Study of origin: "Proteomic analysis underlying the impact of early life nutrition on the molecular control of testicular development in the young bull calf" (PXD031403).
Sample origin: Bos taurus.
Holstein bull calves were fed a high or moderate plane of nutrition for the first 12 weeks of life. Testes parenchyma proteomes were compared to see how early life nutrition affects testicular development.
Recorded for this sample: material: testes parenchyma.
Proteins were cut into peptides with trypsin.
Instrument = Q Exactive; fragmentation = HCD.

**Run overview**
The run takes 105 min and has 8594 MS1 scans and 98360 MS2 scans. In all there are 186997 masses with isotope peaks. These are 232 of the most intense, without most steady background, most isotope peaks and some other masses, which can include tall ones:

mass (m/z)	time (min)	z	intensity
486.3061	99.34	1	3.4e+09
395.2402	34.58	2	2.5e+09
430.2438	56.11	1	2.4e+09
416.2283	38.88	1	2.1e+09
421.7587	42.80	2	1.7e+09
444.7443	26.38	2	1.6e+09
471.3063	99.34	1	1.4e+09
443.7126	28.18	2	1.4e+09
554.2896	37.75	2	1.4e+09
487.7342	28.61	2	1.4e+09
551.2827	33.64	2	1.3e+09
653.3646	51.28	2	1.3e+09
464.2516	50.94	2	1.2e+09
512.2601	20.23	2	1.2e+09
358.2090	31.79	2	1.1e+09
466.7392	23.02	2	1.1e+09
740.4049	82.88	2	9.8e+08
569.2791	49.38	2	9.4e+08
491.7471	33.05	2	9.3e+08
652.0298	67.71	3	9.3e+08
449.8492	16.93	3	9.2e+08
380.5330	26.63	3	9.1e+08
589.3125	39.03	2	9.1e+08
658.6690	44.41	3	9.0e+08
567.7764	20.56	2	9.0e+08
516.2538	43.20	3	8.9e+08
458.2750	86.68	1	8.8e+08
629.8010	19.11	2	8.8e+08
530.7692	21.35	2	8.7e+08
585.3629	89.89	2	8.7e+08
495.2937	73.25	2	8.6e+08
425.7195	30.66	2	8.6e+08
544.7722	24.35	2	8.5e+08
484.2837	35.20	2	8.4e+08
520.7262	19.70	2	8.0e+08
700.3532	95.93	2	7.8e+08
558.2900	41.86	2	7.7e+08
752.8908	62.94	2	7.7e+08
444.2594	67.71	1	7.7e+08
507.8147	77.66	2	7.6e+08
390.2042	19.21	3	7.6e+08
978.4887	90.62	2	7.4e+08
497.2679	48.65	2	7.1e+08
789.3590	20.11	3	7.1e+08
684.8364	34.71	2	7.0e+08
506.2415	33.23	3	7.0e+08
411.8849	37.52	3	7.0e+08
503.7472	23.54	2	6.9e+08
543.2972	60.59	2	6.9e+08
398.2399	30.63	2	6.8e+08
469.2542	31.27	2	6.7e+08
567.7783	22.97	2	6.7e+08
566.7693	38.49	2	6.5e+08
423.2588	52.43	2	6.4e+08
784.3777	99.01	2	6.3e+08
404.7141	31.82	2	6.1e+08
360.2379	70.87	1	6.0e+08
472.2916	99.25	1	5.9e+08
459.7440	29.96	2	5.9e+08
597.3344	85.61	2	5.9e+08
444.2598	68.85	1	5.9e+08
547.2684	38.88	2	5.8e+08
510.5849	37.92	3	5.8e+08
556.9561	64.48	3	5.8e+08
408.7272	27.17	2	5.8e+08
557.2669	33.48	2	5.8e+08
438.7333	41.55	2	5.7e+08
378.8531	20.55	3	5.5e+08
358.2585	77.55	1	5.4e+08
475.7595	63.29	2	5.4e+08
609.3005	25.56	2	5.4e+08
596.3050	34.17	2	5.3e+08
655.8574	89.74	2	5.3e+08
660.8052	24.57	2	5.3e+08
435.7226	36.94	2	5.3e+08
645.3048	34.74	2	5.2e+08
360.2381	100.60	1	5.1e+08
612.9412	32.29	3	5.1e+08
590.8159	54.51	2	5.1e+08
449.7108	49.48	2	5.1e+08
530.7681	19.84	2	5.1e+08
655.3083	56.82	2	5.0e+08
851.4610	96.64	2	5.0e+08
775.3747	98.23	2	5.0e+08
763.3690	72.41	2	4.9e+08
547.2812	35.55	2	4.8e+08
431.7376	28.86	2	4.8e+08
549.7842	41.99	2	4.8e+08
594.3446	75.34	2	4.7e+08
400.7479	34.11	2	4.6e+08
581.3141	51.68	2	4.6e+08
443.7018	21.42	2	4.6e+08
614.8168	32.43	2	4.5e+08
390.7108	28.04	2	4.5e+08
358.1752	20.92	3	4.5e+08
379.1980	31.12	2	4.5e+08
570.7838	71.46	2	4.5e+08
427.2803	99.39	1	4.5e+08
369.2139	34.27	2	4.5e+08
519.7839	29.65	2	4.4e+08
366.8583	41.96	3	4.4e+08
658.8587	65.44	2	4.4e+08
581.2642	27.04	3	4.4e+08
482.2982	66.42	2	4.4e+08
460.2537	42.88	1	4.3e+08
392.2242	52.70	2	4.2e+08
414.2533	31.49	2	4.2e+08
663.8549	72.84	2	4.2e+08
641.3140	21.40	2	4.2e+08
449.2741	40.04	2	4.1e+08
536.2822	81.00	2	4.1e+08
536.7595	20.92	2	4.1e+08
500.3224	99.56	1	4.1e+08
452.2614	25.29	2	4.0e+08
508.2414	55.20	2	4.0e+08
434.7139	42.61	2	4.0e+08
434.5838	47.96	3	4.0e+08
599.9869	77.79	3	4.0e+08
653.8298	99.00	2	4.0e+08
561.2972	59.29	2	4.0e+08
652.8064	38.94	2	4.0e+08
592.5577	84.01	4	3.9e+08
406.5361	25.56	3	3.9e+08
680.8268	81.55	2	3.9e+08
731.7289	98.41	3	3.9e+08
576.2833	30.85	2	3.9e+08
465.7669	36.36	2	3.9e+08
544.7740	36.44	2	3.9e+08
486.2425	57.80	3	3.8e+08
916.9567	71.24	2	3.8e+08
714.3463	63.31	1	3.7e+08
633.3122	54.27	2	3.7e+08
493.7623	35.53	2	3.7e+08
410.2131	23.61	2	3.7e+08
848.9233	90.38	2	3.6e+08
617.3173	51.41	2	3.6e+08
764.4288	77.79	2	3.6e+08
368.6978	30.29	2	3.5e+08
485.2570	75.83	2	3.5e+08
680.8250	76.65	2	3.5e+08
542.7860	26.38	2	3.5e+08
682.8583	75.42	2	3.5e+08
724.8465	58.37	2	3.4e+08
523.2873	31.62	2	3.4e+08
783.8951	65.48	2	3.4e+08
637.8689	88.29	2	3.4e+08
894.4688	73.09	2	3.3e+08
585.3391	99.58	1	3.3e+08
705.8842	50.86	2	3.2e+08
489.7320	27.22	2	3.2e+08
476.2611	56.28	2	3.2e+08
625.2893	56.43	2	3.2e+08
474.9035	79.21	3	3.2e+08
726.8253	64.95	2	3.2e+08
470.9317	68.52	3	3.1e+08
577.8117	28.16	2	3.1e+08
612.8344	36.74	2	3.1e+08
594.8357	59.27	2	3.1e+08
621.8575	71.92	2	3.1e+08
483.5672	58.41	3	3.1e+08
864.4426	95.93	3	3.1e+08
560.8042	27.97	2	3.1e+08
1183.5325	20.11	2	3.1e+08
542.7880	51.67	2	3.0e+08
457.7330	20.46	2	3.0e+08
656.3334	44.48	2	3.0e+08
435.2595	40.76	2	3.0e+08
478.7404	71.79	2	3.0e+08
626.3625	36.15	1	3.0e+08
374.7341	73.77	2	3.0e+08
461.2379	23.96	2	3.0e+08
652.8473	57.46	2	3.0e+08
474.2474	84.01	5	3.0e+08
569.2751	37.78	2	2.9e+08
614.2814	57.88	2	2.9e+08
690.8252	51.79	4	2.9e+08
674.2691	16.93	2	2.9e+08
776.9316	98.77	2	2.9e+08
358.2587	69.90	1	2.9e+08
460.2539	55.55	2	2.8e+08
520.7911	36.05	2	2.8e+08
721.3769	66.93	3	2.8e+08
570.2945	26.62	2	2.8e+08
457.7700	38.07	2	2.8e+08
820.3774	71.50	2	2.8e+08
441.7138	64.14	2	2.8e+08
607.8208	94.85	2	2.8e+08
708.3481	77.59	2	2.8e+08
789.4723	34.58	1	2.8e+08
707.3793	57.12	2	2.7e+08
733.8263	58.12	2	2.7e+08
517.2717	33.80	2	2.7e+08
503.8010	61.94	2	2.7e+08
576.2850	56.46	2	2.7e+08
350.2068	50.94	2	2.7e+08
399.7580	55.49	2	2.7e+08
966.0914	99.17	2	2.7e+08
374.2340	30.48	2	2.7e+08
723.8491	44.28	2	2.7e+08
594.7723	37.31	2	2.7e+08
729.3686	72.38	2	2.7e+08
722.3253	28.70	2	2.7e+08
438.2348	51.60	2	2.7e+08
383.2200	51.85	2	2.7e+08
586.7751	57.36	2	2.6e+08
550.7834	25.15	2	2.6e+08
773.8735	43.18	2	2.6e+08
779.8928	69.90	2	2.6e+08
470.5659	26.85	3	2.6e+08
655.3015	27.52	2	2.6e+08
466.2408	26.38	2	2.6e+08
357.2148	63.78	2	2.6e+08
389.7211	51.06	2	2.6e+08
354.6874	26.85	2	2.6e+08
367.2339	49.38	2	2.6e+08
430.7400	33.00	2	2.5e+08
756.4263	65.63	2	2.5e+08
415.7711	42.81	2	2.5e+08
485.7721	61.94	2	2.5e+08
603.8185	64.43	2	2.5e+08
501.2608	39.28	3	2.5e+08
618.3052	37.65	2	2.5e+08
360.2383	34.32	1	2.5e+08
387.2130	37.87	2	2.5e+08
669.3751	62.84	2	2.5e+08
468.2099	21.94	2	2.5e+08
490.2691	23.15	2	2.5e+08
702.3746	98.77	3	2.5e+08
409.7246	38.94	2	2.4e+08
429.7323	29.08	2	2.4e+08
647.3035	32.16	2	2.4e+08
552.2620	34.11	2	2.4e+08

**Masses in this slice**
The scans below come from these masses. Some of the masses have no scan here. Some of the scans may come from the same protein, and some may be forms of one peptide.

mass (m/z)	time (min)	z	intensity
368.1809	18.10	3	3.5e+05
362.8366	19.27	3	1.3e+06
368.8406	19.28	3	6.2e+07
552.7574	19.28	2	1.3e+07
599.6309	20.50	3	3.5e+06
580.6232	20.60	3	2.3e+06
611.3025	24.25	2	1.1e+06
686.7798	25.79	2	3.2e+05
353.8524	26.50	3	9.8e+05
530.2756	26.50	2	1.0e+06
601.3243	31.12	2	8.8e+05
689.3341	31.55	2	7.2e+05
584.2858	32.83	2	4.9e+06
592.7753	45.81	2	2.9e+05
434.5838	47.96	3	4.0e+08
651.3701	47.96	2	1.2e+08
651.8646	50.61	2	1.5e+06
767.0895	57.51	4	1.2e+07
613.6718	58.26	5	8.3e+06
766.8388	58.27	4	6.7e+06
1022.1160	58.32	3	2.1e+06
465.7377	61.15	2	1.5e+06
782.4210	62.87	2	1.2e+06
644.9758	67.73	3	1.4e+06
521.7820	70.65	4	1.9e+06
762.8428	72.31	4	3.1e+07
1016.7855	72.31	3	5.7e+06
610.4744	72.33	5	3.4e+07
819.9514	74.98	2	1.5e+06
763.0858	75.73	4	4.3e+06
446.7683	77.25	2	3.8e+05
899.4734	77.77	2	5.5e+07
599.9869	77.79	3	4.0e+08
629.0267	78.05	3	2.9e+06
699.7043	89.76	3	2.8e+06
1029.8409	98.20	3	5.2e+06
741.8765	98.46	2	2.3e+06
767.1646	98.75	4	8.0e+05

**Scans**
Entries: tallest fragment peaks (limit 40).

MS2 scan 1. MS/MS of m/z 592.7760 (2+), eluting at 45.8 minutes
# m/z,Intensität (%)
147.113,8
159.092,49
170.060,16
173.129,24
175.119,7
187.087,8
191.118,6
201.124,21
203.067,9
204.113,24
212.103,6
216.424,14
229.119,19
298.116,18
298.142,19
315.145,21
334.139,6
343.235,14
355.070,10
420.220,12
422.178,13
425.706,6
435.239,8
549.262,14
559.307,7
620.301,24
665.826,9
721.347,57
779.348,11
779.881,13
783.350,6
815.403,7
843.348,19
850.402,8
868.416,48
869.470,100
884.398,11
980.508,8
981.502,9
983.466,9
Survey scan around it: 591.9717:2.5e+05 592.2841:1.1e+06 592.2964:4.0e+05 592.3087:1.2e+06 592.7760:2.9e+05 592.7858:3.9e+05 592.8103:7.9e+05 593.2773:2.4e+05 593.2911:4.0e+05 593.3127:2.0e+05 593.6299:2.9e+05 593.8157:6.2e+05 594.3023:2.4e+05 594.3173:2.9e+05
Suggested sequence: VELPTC[Carbamidomethyl]M[Oxidation]YR
Confidence in the match: very likely
From: Aminoacyl tRNA synthase complex-interacting multifunctional protein 2 (AIMP2, Q0II26)
Fragment matches: {"a2": 201.124, "b2": 229.119, "y6": 843.348, "y6++": 422.178, "y6-CH4SO": 779.348, "y1": 175.119}

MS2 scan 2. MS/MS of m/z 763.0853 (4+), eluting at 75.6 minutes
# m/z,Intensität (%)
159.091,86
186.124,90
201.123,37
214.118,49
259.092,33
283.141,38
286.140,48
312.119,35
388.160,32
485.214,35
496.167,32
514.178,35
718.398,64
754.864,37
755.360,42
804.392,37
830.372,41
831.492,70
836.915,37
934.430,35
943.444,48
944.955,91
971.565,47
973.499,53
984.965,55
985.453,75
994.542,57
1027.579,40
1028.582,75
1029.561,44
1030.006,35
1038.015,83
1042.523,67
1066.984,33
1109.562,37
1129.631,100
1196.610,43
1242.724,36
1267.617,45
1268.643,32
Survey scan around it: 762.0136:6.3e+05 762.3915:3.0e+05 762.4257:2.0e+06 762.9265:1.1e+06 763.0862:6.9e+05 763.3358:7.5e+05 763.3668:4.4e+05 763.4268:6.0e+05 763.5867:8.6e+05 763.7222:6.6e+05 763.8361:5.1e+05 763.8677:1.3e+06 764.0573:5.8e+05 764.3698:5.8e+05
Suggested sequence: NSWQEGDTYTC[Carbamidomethyl]VVMHEALHN[Deamidated]HYTQK
Confidence in the match: long shot
Also possible: NSWQEGDTYTC[Carbamidomethyl]VVMHEALHNHYTQ[Deamidated]K (long shot)
From: Ig-like domain-containing protein (A0A3Q1M3L6), if the peptide is right
Fragment matches, taking the likeliest candidate: {"W immonium": 159.091, "y16++": 984.965, "y12++": 755.360, "y15++": 934.430, "b3": 388.160}

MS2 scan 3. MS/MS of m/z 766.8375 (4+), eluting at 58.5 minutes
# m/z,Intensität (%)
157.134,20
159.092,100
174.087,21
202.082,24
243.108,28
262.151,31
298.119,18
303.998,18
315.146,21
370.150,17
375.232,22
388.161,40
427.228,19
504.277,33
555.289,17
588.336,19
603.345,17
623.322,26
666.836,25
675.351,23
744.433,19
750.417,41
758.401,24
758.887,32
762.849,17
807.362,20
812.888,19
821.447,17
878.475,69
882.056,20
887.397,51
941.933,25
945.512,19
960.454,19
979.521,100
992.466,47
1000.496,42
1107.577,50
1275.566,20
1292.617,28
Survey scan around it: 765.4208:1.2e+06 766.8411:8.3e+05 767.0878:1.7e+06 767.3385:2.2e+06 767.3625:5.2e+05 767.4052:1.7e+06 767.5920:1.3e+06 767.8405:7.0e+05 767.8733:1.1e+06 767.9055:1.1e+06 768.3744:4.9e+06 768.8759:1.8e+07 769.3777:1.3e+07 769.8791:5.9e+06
Suggested sequence: NSWQEGDTYTC[Carbamidomethyl]VVM[Oxidation]HEALHNHYTQK
Confidence in the match: very likely
From: Ig-like domain-containing protein (A0A3Q1M3L6)
Fragment matches: {"W immonium": 159.092, "y16++": 992.466, "b3": 388.161, "y15++": 941.933, "b2": 202.082, "a2": 174.087, "y20+++": 807.362, "y12++": 762.849, "b3-H2O": 370.150}
Likely co-fragmented peptide: AINQQTGAFVEISR (2+), giving y2 262.151, y3 375.232, b4 427.228, y4 504.277, b5 555.289, y5 603.345, y6 750.417, y7 821.447, y8 878.475, y9 979.521, y10 1107.577

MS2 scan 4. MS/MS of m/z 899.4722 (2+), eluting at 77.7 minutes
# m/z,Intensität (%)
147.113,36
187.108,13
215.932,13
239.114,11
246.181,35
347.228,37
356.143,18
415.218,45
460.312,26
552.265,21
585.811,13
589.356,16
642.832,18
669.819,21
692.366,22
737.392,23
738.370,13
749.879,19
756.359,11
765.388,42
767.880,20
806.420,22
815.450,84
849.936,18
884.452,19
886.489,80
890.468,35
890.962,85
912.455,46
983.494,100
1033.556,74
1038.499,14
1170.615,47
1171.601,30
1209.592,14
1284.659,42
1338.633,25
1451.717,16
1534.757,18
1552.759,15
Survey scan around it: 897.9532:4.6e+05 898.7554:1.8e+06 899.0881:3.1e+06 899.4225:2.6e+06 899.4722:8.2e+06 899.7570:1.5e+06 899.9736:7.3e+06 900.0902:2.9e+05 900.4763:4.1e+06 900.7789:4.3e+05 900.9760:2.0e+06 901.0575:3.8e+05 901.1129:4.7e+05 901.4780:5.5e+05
Suggested sequence: VSLDVNHFAPEELTVK
Confidence in the match: near certain
From: Heat shock protein beta-1 (HSPB1, Q3T149)
Fragment matches: {"b9": 983.494, "p-NH3++": 890.962, "y7": 815.450, "y8": 886.489, "y9": 1033.556, "y10": 1170.615, "b8": 912.455, "b4": 415.218, "b7": 765.388, "y11": 1284.659, "y3": 347.228, "y1": 147.113, "p-H2O++": 890.468, "y2": 246.181, "y4": 460.312, "b12": 1338.633, "a7": 737.392, "y12++": 692.366, "y14++": 806.420, "b12++": 669.819, "b14-H2O++": 767.880, "y13++": 749.879, "int(PEE)": 356.143, "y15++": 849.936, "y11++": 642.832, "b14-H2O": 1534.757, "y5": 589.356, "b13": 1451.717, "b14": 1552.759, "b11": 1209.592, "b2": 187.108, "y10++": 585.811}

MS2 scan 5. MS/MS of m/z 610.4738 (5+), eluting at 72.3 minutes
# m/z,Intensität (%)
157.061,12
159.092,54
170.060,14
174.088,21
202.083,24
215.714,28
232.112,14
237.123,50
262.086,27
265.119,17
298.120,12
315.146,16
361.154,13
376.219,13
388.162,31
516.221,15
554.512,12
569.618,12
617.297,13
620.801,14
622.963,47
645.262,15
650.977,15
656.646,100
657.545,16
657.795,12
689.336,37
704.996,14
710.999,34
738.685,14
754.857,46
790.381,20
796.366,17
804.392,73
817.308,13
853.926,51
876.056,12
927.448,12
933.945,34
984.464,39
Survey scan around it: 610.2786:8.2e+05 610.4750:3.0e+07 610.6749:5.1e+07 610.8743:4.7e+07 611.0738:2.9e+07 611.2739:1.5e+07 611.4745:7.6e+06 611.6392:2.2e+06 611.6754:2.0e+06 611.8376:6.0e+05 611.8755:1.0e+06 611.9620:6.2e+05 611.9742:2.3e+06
Relative to scan 3, the neutral mass is about 15.99 Da lighter. Recurring here: scan 3's b2 and b3. Shifted by that mass, divided by the ion's charge: that scan's y12++ to 754.857, y15++ to 933.945, y16++ to 984.464.
Suggested sequence: NSWQEGDTYTC[Carbamidomethyl]VVMHEALHNHYTQK
Confidence in the match: near certain
From: Ig-like domain-containing protein (A0A3Q1M3L6)
Fragment matches: {"y16+++": 656.646, "y13++": 804.392, "W immonium": 159.092, "y14++": 853.926, "int(TY-CO)": 237.123, "y15+++": 622.963, "y12++": 754.857, "y16++": 984.464, "y11++": 689.336, "y17+++": 710.999, "y15++": 933.945, "b3": 388.162, "int(TC[Carbamidomethyl])": 262.086, "b2": 202.083, "a2": 174.088, "y6": 790.381, "int(TY)": 265.119, "int(WQ)": 315.146, "b4": 516.221, "b5": 645.262, "y10++": 620.801, "int(TC[Carbamidomethyl]V)": 361.154, "y3": 376.219, "b7": 817.308, "y14+++": 569.618, "y7": 927.448}

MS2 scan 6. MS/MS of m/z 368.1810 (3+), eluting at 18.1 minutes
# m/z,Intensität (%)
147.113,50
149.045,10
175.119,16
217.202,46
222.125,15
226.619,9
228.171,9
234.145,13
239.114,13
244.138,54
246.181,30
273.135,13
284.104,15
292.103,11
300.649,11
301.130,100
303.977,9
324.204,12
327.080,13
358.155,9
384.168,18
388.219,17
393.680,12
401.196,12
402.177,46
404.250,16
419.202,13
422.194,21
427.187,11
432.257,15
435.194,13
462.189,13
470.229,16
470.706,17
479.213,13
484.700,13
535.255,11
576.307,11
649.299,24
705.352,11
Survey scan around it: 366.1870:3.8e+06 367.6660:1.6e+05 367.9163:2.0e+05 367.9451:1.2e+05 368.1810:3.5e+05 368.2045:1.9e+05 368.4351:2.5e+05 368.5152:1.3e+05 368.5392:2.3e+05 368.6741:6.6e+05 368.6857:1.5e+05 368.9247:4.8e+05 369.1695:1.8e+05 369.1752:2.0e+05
Suggested sequence: PYHEGSGSLR
Confidence in the match: likely
From: Aminoacyl tRNA synthase complex-interacting multifunctional protein 2 (AIMP2, Q0II26), if the peptide is right
Fragment matches: {"y1": 175.119, "y4": 432.257, "y7": 705.352, "y6": 576.307}

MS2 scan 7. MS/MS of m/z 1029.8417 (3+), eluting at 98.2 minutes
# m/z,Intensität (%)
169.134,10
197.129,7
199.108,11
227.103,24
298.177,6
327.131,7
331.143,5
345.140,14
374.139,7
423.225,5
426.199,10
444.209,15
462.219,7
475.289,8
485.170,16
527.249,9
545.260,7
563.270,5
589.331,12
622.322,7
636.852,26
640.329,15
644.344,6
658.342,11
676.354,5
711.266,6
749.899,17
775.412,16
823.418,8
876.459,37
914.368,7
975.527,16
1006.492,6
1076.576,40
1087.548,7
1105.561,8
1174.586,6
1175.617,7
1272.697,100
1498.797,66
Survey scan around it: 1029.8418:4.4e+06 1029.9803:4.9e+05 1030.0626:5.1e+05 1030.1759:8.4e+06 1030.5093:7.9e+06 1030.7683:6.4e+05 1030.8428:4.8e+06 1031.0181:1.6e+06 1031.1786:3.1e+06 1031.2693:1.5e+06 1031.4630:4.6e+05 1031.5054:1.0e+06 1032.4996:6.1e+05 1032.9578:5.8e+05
Suggested sequence: SSSTVTLGC[Carbamidomethyl]LVSSYM[Oxidation]PEPVTVTWNSGALK
Confidence in the match: near certain
From: Ig-like domain-containing protein (A0A3Q1M3L6)
Fragment matches: {"y12": 1272.697, "y14": 1498.797, "y10": 1076.576, "y8": 876.459, "y12++": 636.852, "int(PE)": 227.103, "y14++": 749.899, "y9": 975.527, "y7": 775.412, "int(SSYM[Oxidation])": 485.170, "b5-H2O": 444.209, "b4-H2O": 345.140, "y6": 589.331, "b7-H2O": 658.342, "int(PE-CO)": 199.108, "int(PV-CO)": 169.134, "b11": 1105.561, "y5": 475.289, "y15++": 823.418, "int(PV)": 197.129, "b6-H2O": 545.260, "b5": 462.219, "b11-H2O": 1087.548, "int(M[Oxidation]PE)": 374.139, "b12-H2O": 1174.586, "int(PVT)": 298.177, "b10": 1006.492, "b7": 676.354, "int(PEPV)": 423.225, "b6": 563.270, "int(LGC[Carbamidomethyl])": 331.143}

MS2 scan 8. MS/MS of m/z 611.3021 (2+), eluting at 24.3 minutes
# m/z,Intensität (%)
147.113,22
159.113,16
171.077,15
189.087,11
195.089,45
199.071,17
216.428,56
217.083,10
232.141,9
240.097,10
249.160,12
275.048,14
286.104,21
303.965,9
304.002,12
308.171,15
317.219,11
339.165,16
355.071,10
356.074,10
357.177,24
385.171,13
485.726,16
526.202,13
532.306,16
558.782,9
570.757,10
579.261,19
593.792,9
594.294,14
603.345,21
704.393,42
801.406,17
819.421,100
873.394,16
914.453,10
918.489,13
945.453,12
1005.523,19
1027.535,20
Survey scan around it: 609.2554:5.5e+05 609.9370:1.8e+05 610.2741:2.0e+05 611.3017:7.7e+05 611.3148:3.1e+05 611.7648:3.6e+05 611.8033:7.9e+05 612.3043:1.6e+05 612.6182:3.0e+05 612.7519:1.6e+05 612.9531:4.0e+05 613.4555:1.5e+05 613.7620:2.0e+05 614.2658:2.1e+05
Suggested sequence: ESSVDTASQGIK
Confidence in the match: near certain
From: Suppressor of IKBKE 1 (SIKE1, Q0VCF3)
Fragment matches: {"y8": 819.421, "y7": 704.393, "y1": 147.113, "y6": 603.345, "b3-H2O": 286.104, "y10": 1005.523, "y8-H2O": 801.406, "b2-H2O": 199.071, "y5": 532.306, "y9": 918.489, "b4-H2O": 385.171, "a2": 189.087, "y3": 317.219, "b2": 217.083}

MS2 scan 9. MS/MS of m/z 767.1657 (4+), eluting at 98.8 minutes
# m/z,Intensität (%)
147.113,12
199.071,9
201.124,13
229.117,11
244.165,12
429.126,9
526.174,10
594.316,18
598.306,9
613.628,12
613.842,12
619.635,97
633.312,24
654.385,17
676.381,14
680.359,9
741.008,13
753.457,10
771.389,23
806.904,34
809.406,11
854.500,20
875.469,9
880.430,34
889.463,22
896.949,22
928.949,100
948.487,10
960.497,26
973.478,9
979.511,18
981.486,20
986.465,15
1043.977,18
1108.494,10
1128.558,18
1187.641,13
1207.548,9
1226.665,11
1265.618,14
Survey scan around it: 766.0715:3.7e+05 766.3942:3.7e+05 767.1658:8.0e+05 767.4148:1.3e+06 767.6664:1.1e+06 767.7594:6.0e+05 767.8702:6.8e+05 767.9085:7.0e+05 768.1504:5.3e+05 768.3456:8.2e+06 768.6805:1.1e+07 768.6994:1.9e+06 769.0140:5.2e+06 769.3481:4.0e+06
Suggested sequence: YTLPPGVDPTLVSSSLSPEGTLTVEAPLPK
Confidence in the match: toss-up
From: Heat shock protein beta-1 (HSPB1, Q3T149), if the peptide is right
Fragment matches: {"y8": 854.500, "y6": 654.385, "y13++": 676.381, "y2": 244.165, "y1": 147.113, "y7": 753.457}

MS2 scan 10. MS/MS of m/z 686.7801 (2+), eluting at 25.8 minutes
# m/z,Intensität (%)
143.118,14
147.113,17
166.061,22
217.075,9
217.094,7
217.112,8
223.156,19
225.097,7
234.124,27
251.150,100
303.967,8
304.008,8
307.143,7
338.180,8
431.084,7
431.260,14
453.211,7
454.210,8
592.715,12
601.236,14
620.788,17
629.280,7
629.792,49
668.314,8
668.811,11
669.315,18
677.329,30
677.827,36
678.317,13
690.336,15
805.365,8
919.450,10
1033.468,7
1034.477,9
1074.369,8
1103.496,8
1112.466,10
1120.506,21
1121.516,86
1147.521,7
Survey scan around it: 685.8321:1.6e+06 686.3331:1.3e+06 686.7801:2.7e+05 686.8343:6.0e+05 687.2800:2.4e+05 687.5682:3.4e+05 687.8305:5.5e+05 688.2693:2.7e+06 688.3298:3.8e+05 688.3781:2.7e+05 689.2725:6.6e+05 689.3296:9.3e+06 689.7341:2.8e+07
Suggested sequence: AVQM[Oxidation]DDDQFC[Carbamidomethyl]K
Confidence in the match: very likely
From: Suppressor of IKBKE 1 (SIKE1, Q0VCF3)
Fragment matches: {"y1": 147.113, "a2": 143.118, "y9-H2O++": 592.715, "y8": 1074.369, "y3": 454.210, "y2": 307.143}

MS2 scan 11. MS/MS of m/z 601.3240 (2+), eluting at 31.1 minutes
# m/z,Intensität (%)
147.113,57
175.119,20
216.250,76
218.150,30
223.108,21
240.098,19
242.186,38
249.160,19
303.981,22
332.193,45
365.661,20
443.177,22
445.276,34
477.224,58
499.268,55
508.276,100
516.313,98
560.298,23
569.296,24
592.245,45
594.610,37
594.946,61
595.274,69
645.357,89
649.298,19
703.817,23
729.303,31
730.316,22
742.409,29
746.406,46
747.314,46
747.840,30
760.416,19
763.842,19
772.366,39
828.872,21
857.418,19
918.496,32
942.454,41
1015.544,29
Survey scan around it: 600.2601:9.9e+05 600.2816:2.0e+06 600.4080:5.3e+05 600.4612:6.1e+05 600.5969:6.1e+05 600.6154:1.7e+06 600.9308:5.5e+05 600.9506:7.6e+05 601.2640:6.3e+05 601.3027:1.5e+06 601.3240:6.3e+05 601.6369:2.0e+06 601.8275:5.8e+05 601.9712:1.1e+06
Suggested sequence: VSPGTTVADVQK
Confidence in the match: very likely
From: Pleckstrin homology like domain family B member 2 (PHLDB2, A0A3Q1MN56)
Fragment matches: {"y10++": 508.276, "y1": 147.113, "y10-H2O++": 499.268, "y9": 918.496, "y7-H2O": 742.409, "y10": 1015.544, "y5": 560.298, "y7": 760.416}

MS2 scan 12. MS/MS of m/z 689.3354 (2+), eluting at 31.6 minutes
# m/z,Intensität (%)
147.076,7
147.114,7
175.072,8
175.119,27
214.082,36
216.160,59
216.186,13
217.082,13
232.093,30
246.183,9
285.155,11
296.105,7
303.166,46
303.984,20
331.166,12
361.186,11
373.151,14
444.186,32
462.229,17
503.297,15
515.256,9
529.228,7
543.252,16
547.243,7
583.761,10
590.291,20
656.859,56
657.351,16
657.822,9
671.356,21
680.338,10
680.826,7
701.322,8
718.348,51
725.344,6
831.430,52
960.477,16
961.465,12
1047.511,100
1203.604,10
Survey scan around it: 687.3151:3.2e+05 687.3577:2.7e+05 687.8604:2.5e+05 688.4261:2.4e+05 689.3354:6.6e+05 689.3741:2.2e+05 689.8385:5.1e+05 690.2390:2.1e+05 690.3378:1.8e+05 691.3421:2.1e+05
Suggested sequence: SSGVSEIQQTADR
Confidence in the match: near certain
From: Heat shock protein beta-1 (HSPB1, Q3T149)
Fragment matches: {"y9": 1047.511, "y7": 831.430, "y6": 718.348, "a4": 303.166, "b3-H2O": 214.082, "b3": 232.093, "y1": 175.119, "y5": 590.291, "y4": 462.229, "y8": 960.477, "int(SE)": 217.082, "b4": 331.166, "y3": 361.186, "y11": 1203.604, "p-H2O++": 680.338, "y9-H2O++": 515.256, "y6-NH3": 701.322, "b2": 175.072, "a2": 147.076, "b6-H2O": 529.228, "p-NH3++": 680.826, "b6": 547.243}

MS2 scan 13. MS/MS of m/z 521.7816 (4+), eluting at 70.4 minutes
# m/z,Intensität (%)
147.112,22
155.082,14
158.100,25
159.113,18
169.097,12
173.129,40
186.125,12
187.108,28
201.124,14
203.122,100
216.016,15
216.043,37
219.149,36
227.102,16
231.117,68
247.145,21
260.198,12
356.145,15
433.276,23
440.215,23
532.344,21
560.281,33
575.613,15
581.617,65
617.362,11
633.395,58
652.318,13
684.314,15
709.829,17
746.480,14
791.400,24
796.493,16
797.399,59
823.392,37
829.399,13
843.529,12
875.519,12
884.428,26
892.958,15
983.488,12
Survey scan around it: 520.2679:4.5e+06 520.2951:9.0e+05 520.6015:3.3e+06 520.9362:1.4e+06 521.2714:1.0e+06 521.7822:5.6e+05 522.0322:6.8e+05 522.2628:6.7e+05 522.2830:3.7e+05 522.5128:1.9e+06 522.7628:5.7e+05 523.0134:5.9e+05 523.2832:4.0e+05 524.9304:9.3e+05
Against scan 4, this peptide measures about 286.17 Da heavier. Recurring here: that scan's b2, b9 and y1. Shifted by that mass, divided by the ion's charge: that scan's y2 to 532.344 (y4 here), y3 to 633.395 (y5 here), y4 to 746.480 (y6 here), y5 to 875.519 (y7 here), y13++ to 892.958 (y15++ here).
Suggested sequence: VSLDVNHFAPEELTVK[Carbamidomethyl]TK
Confidence in the match: likely
From: Heat shock protein beta-1 (HSPB1, Q3T149), if the peptide is right
Fragment matches: {"y5": 633.395, "b2": 187.108, "y3": 433.276, "y1": 147.112, "y4": 532.344, "a2": 159.113, "int(PEE)": 356.145, "y15++": 892.958, "y6": 746.480, "b9": 983.488, "b2-H2O": 169.097, "y7": 875.519}

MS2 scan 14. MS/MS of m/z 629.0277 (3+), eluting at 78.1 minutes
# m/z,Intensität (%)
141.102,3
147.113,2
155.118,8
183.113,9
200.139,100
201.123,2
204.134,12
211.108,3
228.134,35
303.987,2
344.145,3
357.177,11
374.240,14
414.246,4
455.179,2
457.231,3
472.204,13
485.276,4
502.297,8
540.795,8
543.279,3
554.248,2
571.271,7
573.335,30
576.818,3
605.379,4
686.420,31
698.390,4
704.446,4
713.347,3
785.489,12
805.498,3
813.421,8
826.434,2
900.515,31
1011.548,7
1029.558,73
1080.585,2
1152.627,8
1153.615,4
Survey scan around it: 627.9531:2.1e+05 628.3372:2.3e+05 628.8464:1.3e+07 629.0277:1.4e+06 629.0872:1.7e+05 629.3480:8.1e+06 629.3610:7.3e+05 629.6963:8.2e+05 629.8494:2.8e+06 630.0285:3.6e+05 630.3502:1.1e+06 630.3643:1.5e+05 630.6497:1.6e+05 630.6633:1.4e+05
Suggested sequence: unassigned
Some peaks fit a peptide that may have been co-isolated: NIEDVIAQGIGK (2+), giving y1 147.113, y2 204.134, b2 228.134, b3 357.177, y4 374.240, b4 472.204, y5 502.297, b5 571.271, y6 573.335, y7 686.420, y8 785.489, y9 900.515, y10 1029.558

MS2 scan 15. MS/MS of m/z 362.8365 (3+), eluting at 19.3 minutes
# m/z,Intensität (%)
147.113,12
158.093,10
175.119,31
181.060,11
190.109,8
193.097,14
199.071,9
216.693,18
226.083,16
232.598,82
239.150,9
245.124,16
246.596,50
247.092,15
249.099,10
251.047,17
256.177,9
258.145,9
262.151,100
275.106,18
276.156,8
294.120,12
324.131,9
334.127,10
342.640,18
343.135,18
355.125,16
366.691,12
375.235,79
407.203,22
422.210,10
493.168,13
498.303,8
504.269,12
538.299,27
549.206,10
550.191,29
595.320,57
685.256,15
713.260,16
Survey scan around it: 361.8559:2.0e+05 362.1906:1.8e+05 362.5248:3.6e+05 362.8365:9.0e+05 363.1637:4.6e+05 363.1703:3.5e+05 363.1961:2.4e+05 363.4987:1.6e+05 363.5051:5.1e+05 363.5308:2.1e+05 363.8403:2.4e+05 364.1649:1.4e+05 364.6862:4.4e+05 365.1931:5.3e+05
Suggested sequence: QDE[Dehydrated]HGYISR
Confidence in the match: likely
Also possible: QD[Dehydrated]EHGYISR (long shot)
From: Heat shock protein beta-1 (HSPB1, Q3T149)
Fragment matches, taking the likeliest candidate: {"y2": 262.151, "y3": 375.235, "y5": 595.320, "b4++": 246.596, "y1": 175.119, "y4": 538.299, "b5++": 275.106, "y2-NH3": 245.124, "b2-H2O": 226.083, "b3": 355.125, "y6++": 366.691, "y7++": 422.210, "b5": 549.206, "int(E[Dehydrated]H)": 249.099, "y1-NH3": 158.093}

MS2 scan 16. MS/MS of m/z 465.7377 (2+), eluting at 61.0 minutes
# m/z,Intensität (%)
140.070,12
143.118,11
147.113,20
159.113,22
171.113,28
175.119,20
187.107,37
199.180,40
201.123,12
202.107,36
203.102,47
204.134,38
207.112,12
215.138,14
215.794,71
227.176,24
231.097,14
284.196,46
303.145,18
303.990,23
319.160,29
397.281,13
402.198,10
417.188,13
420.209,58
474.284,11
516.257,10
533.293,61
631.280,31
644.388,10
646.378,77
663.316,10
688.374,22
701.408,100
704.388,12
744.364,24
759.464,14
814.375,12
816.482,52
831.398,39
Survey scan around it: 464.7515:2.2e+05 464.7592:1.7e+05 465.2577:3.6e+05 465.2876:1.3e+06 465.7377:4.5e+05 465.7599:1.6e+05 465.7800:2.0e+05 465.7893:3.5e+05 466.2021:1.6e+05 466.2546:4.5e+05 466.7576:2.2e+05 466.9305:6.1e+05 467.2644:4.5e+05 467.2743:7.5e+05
Against scan 4, the neutral mass is about 867.47 Da lighter. The peaks in common include scan 4's b2. Moved by the same mass: that scan's y10 to 303.145 (y2 here), y11 to 417.188 (y3 here).
Suggested sequence: VSLDVNHF
Confidence in the match: near certain
From: Heat shock protein beta-1 (HSPB1, Q3T149)
Fragment matches: {"y7": 831.398, "b2": 187.107, "y5": 631.280, "y6": 744.364, "a2": 159.113, "y2": 303.145, "y3": 417.188, "y7-NH3": 814.375, "y4": 516.257}

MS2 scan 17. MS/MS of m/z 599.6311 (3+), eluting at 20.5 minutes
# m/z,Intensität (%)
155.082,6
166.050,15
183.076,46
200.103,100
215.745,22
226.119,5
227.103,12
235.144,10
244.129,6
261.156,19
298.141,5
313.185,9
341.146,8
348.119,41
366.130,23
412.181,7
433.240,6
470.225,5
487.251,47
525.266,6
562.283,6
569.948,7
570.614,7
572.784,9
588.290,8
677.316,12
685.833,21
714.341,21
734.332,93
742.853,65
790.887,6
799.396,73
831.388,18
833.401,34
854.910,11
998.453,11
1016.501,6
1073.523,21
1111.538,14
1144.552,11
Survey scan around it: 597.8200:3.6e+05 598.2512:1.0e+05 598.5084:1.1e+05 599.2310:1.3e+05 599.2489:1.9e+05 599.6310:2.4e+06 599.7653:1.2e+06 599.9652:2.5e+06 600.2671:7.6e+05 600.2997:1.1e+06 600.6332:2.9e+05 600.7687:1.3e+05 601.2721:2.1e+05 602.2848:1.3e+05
Suggested sequence: AQLGGPEAGK[Carbamidomethyl]SEQPENK
Confidence in the match: very likely
From: Heat shock protein beta-1 (HSPB1, Q3T149)
Fragment matches: {"b2": 200.103, "y14-NH3++": 734.332, "y15++": 799.396, "y14++": 742.853, "y4": 487.251, "b2-NH3": 183.076, "y9": 1073.523, "y12++": 685.833, "y13++": 714.341, "y2": 261.156, "y7": 831.388, "y12-NH3++": 677.316, "int(PE)": 227.103, "y16-NH3++": 854.910, "y10": 1144.552, "b3": 313.185, "y10++": 572.784, "int(PEN)": 341.146, "int(GP)": 155.082, "y8": 1016.501, "y15-NH3++": 790.887, "y4++": 244.129, "int(PEA)": 298.141, "y4-NH3": 470.225, "int(QP)": 226.119}

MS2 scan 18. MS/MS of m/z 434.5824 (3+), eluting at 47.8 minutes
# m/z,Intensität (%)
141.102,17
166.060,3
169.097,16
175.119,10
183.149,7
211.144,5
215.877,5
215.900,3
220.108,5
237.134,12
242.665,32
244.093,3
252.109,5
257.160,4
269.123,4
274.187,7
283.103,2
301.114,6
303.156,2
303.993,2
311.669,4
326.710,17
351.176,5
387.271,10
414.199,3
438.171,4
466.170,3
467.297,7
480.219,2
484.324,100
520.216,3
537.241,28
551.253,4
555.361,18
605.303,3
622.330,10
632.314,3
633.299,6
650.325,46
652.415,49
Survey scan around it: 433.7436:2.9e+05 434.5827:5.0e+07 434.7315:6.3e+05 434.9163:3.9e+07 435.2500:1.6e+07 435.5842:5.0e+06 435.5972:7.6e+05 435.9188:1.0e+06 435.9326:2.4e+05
Suggested sequence: VHNEGLPAPIVR
Confidence in the match: near certain
From: Ig-like domain-containing protein (A0A3Q1M3L6)
Fragment matches: {"y4": 484.324, "y6": 652.415, "b6": 650.325, "y4++": 242.665, "b5": 537.241, "y5": 555.361, "int(PA-CO)": 141.102, "y6++": 326.710, "int(PA)": 169.097, "b2": 237.134, "y1": 175.119, "y3": 387.271, "a6": 622.330, "int(LP-CO)": 183.149, "y2": 274.187, "y4-NH3": 467.297, "b6-NH3": 633.299, "int(NEG)": 301.114, "int(HN)": 252.109, "int(LP)": 211.144, "b3": 351.176, "b5++": 269.123, "int(HNEG)": 438.171, "y2-NH3": 257.160, "int(NE)": 244.093, "b5-NH3": 520.216, "b6-H2O": 632.314, "int(NEGL)": 414.199, "int(NEG-H2O)": 283.103, "b4": 480.219}

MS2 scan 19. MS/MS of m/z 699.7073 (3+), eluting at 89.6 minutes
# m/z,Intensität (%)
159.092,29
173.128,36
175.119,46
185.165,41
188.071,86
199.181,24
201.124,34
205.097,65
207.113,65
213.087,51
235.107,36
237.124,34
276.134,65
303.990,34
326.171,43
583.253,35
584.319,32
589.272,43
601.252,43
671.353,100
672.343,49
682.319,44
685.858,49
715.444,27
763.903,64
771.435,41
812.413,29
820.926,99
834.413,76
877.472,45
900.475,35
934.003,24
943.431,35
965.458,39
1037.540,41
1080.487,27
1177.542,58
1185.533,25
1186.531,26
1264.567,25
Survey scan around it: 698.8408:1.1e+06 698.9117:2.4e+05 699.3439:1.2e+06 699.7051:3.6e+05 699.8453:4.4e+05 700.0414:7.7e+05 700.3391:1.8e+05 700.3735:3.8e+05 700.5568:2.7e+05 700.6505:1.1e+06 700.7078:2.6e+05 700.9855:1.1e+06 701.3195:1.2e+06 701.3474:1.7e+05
Suggested sequence: ETLLNGVGYLHEGLSPLER
Confidence in the match: near certain
From: U5 small nuclear ribonucleoprotein 200 kDa helicase (SNRNP200, E1BH78)
Fragment matches: {"y15++": 820.926, "y14++": 763.903, "b2-H2O": 213.087, "y12++": 685.858, "y1": 175.119, "y16++": 877.472, "b3-H2O": 326.171, "y7": 771.435, "y9": 1037.540, "y8": 900.475, "y15-NH3++": 812.413, "y17++": 934.003}
Likely co-fragmented peptide: SFESTVGQSPDMYSYVFR (3+), giving b2 235.107, y4 584.319, y5 671.353, y6 834.413, y7 965.458, y8 1080.487, y9 1177.542, y10 1264.567

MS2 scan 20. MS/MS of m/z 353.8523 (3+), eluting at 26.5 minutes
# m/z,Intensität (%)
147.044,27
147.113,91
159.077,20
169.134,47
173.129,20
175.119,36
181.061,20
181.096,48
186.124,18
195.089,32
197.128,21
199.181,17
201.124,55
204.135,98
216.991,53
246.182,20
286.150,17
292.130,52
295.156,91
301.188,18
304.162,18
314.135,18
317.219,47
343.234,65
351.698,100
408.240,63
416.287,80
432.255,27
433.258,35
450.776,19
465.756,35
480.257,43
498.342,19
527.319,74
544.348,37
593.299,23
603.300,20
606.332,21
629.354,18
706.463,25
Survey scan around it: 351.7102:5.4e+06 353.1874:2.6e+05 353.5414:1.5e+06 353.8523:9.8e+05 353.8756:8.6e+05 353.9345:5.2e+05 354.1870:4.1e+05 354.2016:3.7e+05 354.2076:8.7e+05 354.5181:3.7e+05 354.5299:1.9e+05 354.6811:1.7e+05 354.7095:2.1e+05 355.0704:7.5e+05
Suggested sequence: EDLIREER
Confidence in the match: near certain
From: U5 small nuclear ribonucleoprotein 200 kDa helicase (SNRNP200, E1BH78)
Fragment matches: {"y5++": 351.698, "y4++": 295.156, "y6++": 408.240, "y1": 175.119, "y7++": 465.756, "y2": 304.162, "y2-H2O": 286.150}

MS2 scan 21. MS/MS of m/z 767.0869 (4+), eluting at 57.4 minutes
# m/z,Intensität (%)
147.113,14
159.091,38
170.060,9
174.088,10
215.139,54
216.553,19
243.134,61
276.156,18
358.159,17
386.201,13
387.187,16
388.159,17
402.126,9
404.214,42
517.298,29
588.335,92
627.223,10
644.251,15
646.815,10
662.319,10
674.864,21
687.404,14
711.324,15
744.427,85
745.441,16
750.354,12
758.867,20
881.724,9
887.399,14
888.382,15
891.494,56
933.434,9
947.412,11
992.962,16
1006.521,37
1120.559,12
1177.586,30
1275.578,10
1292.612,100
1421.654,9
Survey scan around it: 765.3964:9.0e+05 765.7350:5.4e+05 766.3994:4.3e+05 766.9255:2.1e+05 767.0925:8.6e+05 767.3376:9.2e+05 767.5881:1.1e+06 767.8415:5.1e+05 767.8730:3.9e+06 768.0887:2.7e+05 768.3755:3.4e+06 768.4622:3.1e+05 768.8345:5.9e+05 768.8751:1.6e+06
Suggested sequence: not identified

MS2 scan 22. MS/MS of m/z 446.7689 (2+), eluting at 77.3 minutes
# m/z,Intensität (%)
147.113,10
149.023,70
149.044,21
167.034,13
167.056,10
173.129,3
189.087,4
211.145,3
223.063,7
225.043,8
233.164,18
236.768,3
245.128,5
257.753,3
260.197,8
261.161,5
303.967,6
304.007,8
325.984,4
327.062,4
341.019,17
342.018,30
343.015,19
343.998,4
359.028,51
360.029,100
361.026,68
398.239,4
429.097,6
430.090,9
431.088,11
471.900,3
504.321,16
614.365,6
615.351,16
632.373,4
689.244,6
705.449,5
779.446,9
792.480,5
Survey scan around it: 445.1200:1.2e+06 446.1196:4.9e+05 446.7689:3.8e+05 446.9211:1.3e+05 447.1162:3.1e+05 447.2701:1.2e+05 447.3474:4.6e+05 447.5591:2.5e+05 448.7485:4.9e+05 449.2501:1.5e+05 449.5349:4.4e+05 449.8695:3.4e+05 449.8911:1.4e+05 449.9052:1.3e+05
Suggested sequence: IFQPFLK
Confidence in the match: likely
Also possible: LFQPFLK (long shot)
From: Midasin (MDN1, A0AAA9TK27)
Fragment matches, taking the likeliest candidate: {"a2": 233.164, "y5-NH3": 615.351, "y4": 504.321, "y1": 147.113, "y6": 779.446, "y2": 260.197, "b2": 261.161, "y5": 632.373}

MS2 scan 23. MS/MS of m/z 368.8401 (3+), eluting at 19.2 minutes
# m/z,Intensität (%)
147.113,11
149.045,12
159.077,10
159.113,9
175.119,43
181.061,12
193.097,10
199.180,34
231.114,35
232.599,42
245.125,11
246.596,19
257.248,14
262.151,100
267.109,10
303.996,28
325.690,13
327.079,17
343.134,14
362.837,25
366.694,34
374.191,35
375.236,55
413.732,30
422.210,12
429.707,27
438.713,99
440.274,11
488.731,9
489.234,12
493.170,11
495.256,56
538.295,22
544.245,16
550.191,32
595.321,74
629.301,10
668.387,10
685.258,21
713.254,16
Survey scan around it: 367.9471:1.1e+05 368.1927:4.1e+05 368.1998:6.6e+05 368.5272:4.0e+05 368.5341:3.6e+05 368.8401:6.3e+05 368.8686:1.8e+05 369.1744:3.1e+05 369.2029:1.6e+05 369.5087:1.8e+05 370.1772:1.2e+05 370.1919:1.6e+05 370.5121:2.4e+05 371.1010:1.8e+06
Suggested sequence: QDEHGYISR
Confidence in the match: near certain
From: Heat shock protein beta-1 (HSPB1, Q3T149)
Fragment matches: {"y2": 262.151, "y5": 595.321, "y3": 375.236, "y1": 175.119, "y6++": 366.694, "b5-NH3": 550.191, "p-H2O+++": 362.837, "y4": 538.295, "b4-H2O++": 246.596, "b6-NH3": 713.254, "y7-H2O++": 422.210, "y2-NH3": 245.125, "b4-NH3": 493.170, "int(EH)": 267.109, "y8++": 488.731}

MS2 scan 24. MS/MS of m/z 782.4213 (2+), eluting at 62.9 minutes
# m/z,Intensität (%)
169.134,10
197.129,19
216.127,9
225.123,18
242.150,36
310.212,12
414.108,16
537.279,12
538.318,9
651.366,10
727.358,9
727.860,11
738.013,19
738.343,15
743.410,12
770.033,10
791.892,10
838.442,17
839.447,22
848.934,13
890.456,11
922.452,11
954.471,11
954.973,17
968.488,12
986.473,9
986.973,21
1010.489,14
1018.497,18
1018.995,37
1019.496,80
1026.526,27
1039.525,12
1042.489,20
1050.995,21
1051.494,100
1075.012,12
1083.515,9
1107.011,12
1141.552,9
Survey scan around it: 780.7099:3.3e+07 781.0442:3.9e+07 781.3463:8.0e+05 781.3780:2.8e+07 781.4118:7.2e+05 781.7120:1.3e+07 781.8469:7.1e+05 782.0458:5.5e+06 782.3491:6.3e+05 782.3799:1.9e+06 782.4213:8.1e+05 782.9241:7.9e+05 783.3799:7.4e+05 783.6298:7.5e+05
Suggested sequence: PVILDPADPTGNVAGK
Confidence in the match: likely
From: 2'-5' oligoadenylate synthase (OAS1Y, F1MV66), if the peptide is right
Fragment matches: {"y11": 1026.526, "b2": 197.129, "y8": 743.410, "b3": 310.212, "a2": 169.134, "b5": 538.318, "y12": 1141.552}

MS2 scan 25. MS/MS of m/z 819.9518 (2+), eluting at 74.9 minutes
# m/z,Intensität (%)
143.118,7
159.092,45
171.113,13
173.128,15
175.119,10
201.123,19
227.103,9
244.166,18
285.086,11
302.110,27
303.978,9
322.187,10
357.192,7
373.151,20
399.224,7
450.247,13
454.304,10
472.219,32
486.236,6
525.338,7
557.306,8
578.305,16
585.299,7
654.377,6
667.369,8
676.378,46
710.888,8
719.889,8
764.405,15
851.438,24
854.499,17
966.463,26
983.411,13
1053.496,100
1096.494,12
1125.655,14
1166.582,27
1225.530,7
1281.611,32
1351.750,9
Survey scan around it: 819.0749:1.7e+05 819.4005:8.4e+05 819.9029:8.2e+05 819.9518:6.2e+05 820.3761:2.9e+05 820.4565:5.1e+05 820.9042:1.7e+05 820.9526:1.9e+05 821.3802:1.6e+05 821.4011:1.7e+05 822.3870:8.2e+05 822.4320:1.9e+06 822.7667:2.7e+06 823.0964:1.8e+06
Suggested sequence: SLSPEGTLTVEAPLPK
Confidence in the match: near certain
From: Heat shock protein beta-1 (HSPB1, Q3T149)
Fragment matches: {"y13++": 676.378, "b2": 201.123, "y2": 244.166, "y8": 854.499, "a2": 173.128, "y11": 1125.655, "y4": 454.304, "y13": 1351.750, "y14++": 719.889, "y13-H2O++": 667.369, "y14-H2O++": 710.888, "y5": 525.338, "y6": 654.377}

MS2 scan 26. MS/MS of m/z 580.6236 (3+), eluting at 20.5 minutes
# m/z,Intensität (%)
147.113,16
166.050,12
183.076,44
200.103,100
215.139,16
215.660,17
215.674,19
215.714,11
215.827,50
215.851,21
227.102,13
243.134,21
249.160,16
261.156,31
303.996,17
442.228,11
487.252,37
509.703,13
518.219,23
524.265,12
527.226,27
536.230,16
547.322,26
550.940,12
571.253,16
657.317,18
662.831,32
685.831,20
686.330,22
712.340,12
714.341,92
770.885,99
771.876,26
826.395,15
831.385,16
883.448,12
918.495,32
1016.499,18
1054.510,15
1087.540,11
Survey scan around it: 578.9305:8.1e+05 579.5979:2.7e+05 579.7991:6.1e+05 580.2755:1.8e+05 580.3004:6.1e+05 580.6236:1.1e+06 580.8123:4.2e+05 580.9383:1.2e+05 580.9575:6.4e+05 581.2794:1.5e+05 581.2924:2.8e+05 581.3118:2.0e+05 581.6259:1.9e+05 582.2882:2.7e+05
Relative to scan 17, this peptide measures about 57.02 Da lighter. Shared peaks include that scan's b2, y2, y4 and y7. Moved by the same mass, divided by the ion's charge: scan 17's y9 to 1016.499, y10 to 1087.540, y12++ to 657.317, y13++ to 685.831, y14++ to 714.341.
Suggested sequence: AQLGGPEAGKSEQPENK
Confidence in the match: near certain
From: Heat shock protein beta-1 (HSPB1, Q3T149)
Fragment matches: {"b2": 200.103, "y15++": 770.885, "y14++": 714.341, "b2-NH3": 183.076, "y4": 487.252, "y2": 261.156, "y13++ isotope": 686.330, "y13++": 685.831, "y12++": 657.317, "y9": 1016.499, "y7": 831.385, "y1": 147.113, "y16-NH3++": 826.395, "int(PE)": 227.102, "y10": 1087.540}

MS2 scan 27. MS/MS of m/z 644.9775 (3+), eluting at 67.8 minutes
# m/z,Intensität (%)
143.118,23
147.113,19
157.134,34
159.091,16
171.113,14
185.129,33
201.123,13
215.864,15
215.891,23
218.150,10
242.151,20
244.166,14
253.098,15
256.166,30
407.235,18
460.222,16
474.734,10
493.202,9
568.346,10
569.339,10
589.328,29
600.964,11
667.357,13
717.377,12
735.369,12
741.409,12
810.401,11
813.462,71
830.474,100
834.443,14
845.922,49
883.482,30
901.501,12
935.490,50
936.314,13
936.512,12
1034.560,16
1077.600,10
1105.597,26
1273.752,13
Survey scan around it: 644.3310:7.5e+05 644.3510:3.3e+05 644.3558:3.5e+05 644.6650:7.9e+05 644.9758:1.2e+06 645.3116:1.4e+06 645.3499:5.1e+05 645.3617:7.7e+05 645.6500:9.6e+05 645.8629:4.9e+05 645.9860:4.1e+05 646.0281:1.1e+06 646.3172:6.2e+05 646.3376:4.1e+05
Suggested sequence: WM[Oxidation]QAC[Carbamidomethyl]ENLAPFHTALK
Confidence in the match: toss-up
From: Aminoacyl tRNA synthase complex-interacting multifunctional protein 2 (AIMP2, Q0II26), if the peptide is right
Fragment matches: {"y7": 813.462, "y1": 147.113, "y7++": 407.235, "W immonium": 159.091, "y5": 569.339}
Likely co-fragmented peptide: AIAVTVQEMVTK (2+), giving b2 185.129, b3 256.166, y6 735.369, y7 834.443, y8 935.490, y9 1034.560, y10 1105.597

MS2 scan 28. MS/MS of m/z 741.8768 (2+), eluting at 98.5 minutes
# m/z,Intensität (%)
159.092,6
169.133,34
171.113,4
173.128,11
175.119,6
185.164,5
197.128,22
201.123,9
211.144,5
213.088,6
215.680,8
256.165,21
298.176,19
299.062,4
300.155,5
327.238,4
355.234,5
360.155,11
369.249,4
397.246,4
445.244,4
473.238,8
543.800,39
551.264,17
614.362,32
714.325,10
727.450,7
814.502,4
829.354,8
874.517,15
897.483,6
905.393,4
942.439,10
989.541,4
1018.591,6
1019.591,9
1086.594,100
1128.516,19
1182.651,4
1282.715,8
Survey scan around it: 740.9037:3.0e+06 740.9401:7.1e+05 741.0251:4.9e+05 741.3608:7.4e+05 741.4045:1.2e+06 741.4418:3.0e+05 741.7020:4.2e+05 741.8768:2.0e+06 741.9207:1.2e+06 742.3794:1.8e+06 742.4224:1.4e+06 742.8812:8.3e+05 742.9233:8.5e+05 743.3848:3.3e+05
Suggested sequence: AALVWLDYPC[Carbamidomethyl]FK
Confidence in the match: near certain
From: 2'-5' oligoadenylate synthase (OAS1Y, F1MV66)
Fragment matches: {"b3": 256.165, "y8": 1128.516, "y4": 551.264, "y7": 942.439, "y5": 714.325, "y6": 829.354, "W immonium": 159.092, "b4": 355.234, "a4": 327.238}
Likely co-fragmented peptide: SLPVPDFLPTQLR (2+), giving y1 175.119, b2 201.123, b3 298.176, b4 397.246, y5 614.362, y6 727.450, y7 874.517, y8 989.541, y9 1086.594, y11 1282.715

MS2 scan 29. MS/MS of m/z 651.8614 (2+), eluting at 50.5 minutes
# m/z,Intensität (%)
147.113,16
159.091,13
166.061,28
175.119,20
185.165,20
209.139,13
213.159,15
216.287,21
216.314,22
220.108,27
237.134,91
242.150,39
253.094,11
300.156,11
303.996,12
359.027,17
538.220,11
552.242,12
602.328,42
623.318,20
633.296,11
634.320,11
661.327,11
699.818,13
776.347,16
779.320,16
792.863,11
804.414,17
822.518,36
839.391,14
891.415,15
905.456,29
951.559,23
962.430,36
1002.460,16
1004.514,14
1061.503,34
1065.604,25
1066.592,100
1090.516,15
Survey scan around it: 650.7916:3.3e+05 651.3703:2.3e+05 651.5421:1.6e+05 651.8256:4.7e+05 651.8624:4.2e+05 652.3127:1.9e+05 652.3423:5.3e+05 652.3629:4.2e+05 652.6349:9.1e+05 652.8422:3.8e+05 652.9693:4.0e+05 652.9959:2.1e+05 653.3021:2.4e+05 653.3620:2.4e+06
Against scan 18, the neutral mass is about 0.98 Da heavier. Recurring here: that scan's b2 and y1. Shifted by that mass: scan 18's b5 to 538.220.
Suggested sequence: VHN[Deamidated]EGLPAPIVR
Confidence in the match: near certain
From: Ig-like domain-containing protein (A0A3Q1M3L6)
Fragment matches: {"y10": 1066.592, "b2": 237.134, "y11++": 602.328, "y8": 822.518, "y9": 951.559, "y1": 175.119, "a2": 209.139, "b6-H2O": 633.296, "int(EGL)": 300.156, "b5": 538.220}

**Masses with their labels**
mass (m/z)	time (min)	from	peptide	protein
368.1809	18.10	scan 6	PYHEGSGSLR (uncertain)	AIMP2, if the peptide is right
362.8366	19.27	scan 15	QDE[Dehydrated]HGYISR (site uncertain)	HSPB1
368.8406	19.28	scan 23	QDEHGYISR	HSPB1
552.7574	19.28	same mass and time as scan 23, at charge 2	QDEHGYISR	HSPB1
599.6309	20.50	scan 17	AQLGGPEAGK[Carbamidomethyl]SEQPENK	HSPB1
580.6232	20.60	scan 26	AQLGGPEAGKSEQPENK	HSPB1
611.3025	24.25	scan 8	ESSVDTASQGIK	SIKE1
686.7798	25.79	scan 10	AVQM[Oxidation]DDDQFC[Carbamidomethyl]K	SIKE1
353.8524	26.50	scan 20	EDLIREER	SNRNP200
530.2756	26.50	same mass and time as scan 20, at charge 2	EDLIREER	SNRNP200
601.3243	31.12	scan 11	VSPGTTVADVQK	PHLDB2
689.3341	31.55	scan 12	SSGVSEIQQTADR	HSPB1
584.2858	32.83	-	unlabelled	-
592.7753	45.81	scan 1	VELPTC[Carbamidomethyl]M[Oxidation]YR	AIMP2
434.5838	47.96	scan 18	VHNEGLPAPIVR	Ig-like domain-containing protein (A0A3Q1M3L6)
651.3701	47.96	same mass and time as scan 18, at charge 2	VHNEGLPAPIVR	Ig-like domain-containing protein (A0A3Q1M3L6)
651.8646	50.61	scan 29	VHN[Deamidated]EGLPAPIVR	Ig-like domain-containing protein (A0A3Q1M3L6)
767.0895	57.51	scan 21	unlabelled	-
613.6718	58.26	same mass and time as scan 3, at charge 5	NSWQEGDTYTC[Carbamidomethyl]VVM[Oxidation]HEALHNHYTQK	Ig-like domain-containing protein (A0A3Q1M3L6)
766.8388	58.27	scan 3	NSWQEGDTYTC[Carbamidomethyl]VVM[Oxidation]HEALHNHYTQK	Ig-like domain-containing protein (A0A3Q1M3L6)
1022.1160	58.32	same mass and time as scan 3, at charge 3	NSWQEGDTYTC[Carbamidomethyl]VVM[Oxidation]HEALHNHYTQK	Ig-like domain-containing protein (A0A3Q1M3L6)
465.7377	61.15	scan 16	VSLDVNHF	HSPB1
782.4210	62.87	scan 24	PVILDPADPTGNVAGK (uncertain)	OAS1Y, if the peptide is right
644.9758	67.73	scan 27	WM[Oxidation]QAC[Carbamidomethyl]ENLAPFHTALK (uncertain)	AIMP2, if the peptide is right
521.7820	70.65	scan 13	VSLDVNHFAPEELTVK[Carbamidomethyl]TK (uncertain)	HSPB1, if the peptide is right
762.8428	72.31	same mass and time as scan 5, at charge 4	NSWQEGDTYTC[Carbamidomethyl]VVMHEALHNHYTQK	Ig-like domain-containing protein (A0A3Q1M3L6)
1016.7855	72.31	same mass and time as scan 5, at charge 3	NSWQEGDTYTC[Carbamidomethyl]VVMHEALHNHYTQK	Ig-like domain-containing protein (A0A3Q1M3L6)
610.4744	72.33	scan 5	NSWQEGDTYTC[Carbamidomethyl]VVMHEALHNHYTQK	Ig-like domain-containing protein (A0A3Q1M3L6)
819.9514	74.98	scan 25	SLSPEGTLTVEAPLPK	HSPB1
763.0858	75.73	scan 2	NSWQEGDTYTC[Carbamidomethyl]VVMHEALHN[Deamidated]HYTQK (only a guess)	Ig-like domain-containing protein (A0A3Q1M3L6), if the peptide is right
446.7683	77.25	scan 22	IFQPFLK (I or L uncertain)	MDN1
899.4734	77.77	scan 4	VSLDVNHFAPEELTVK	HSPB1
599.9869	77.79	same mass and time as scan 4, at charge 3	VSLDVNHFAPEELTVK	HSPB1
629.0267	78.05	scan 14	unlabelled	-
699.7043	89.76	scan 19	ETLLNGVGYLHEGLSPLER	SNRNP200
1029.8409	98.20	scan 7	SSSTVTLGC[Carbamidomethyl]LVSSYM[Oxidation]PEPVTVTWNSGALK	Ig-like domain-containing protein (A0A3Q1M3L6)
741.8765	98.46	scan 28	AALVWLDYPC[Carbamidomethyl]FK	OAS1Y
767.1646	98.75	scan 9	YTLPPGVDPTLVSSSLSPEGTLTVEAPLPK (uncertain)	HSPB1, if the peptide is right

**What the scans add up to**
- Scans 3, 5, 7, 18 and 29: 3 peptides of Ig-like domain-containing protein (A0A3Q1M3L6). These scans cover residues 45-73, 229-240 and 323-347 of its 425 residues. Scan 2 may belong here too.
- Scans 4, 12, 15, 16, 17, 23, 25 and 26: 6 peptides of Heat shock protein beta-1 (HSPB1, Q3T149). These scans cover residues 78-90, 93-108, 124-132, 152-167 and 185-201 of its 201 residues. Scans 9 and 13 may belong here too.
- Scans 8 and 10: 2 peptides of Suppressor of IKBKE 1 (SIKE1, Q0VCF3). These scans cover residues 155-165 and 196-207 of its 207 residues.
- Scans 19 and 20: 2 peptides of U5 small nuclear ribonucleoprotein 200 kDa helicase (SNRNP200, E1BH78). These scans cover residues 369-376 and 1611-1629 of its 2136 residues.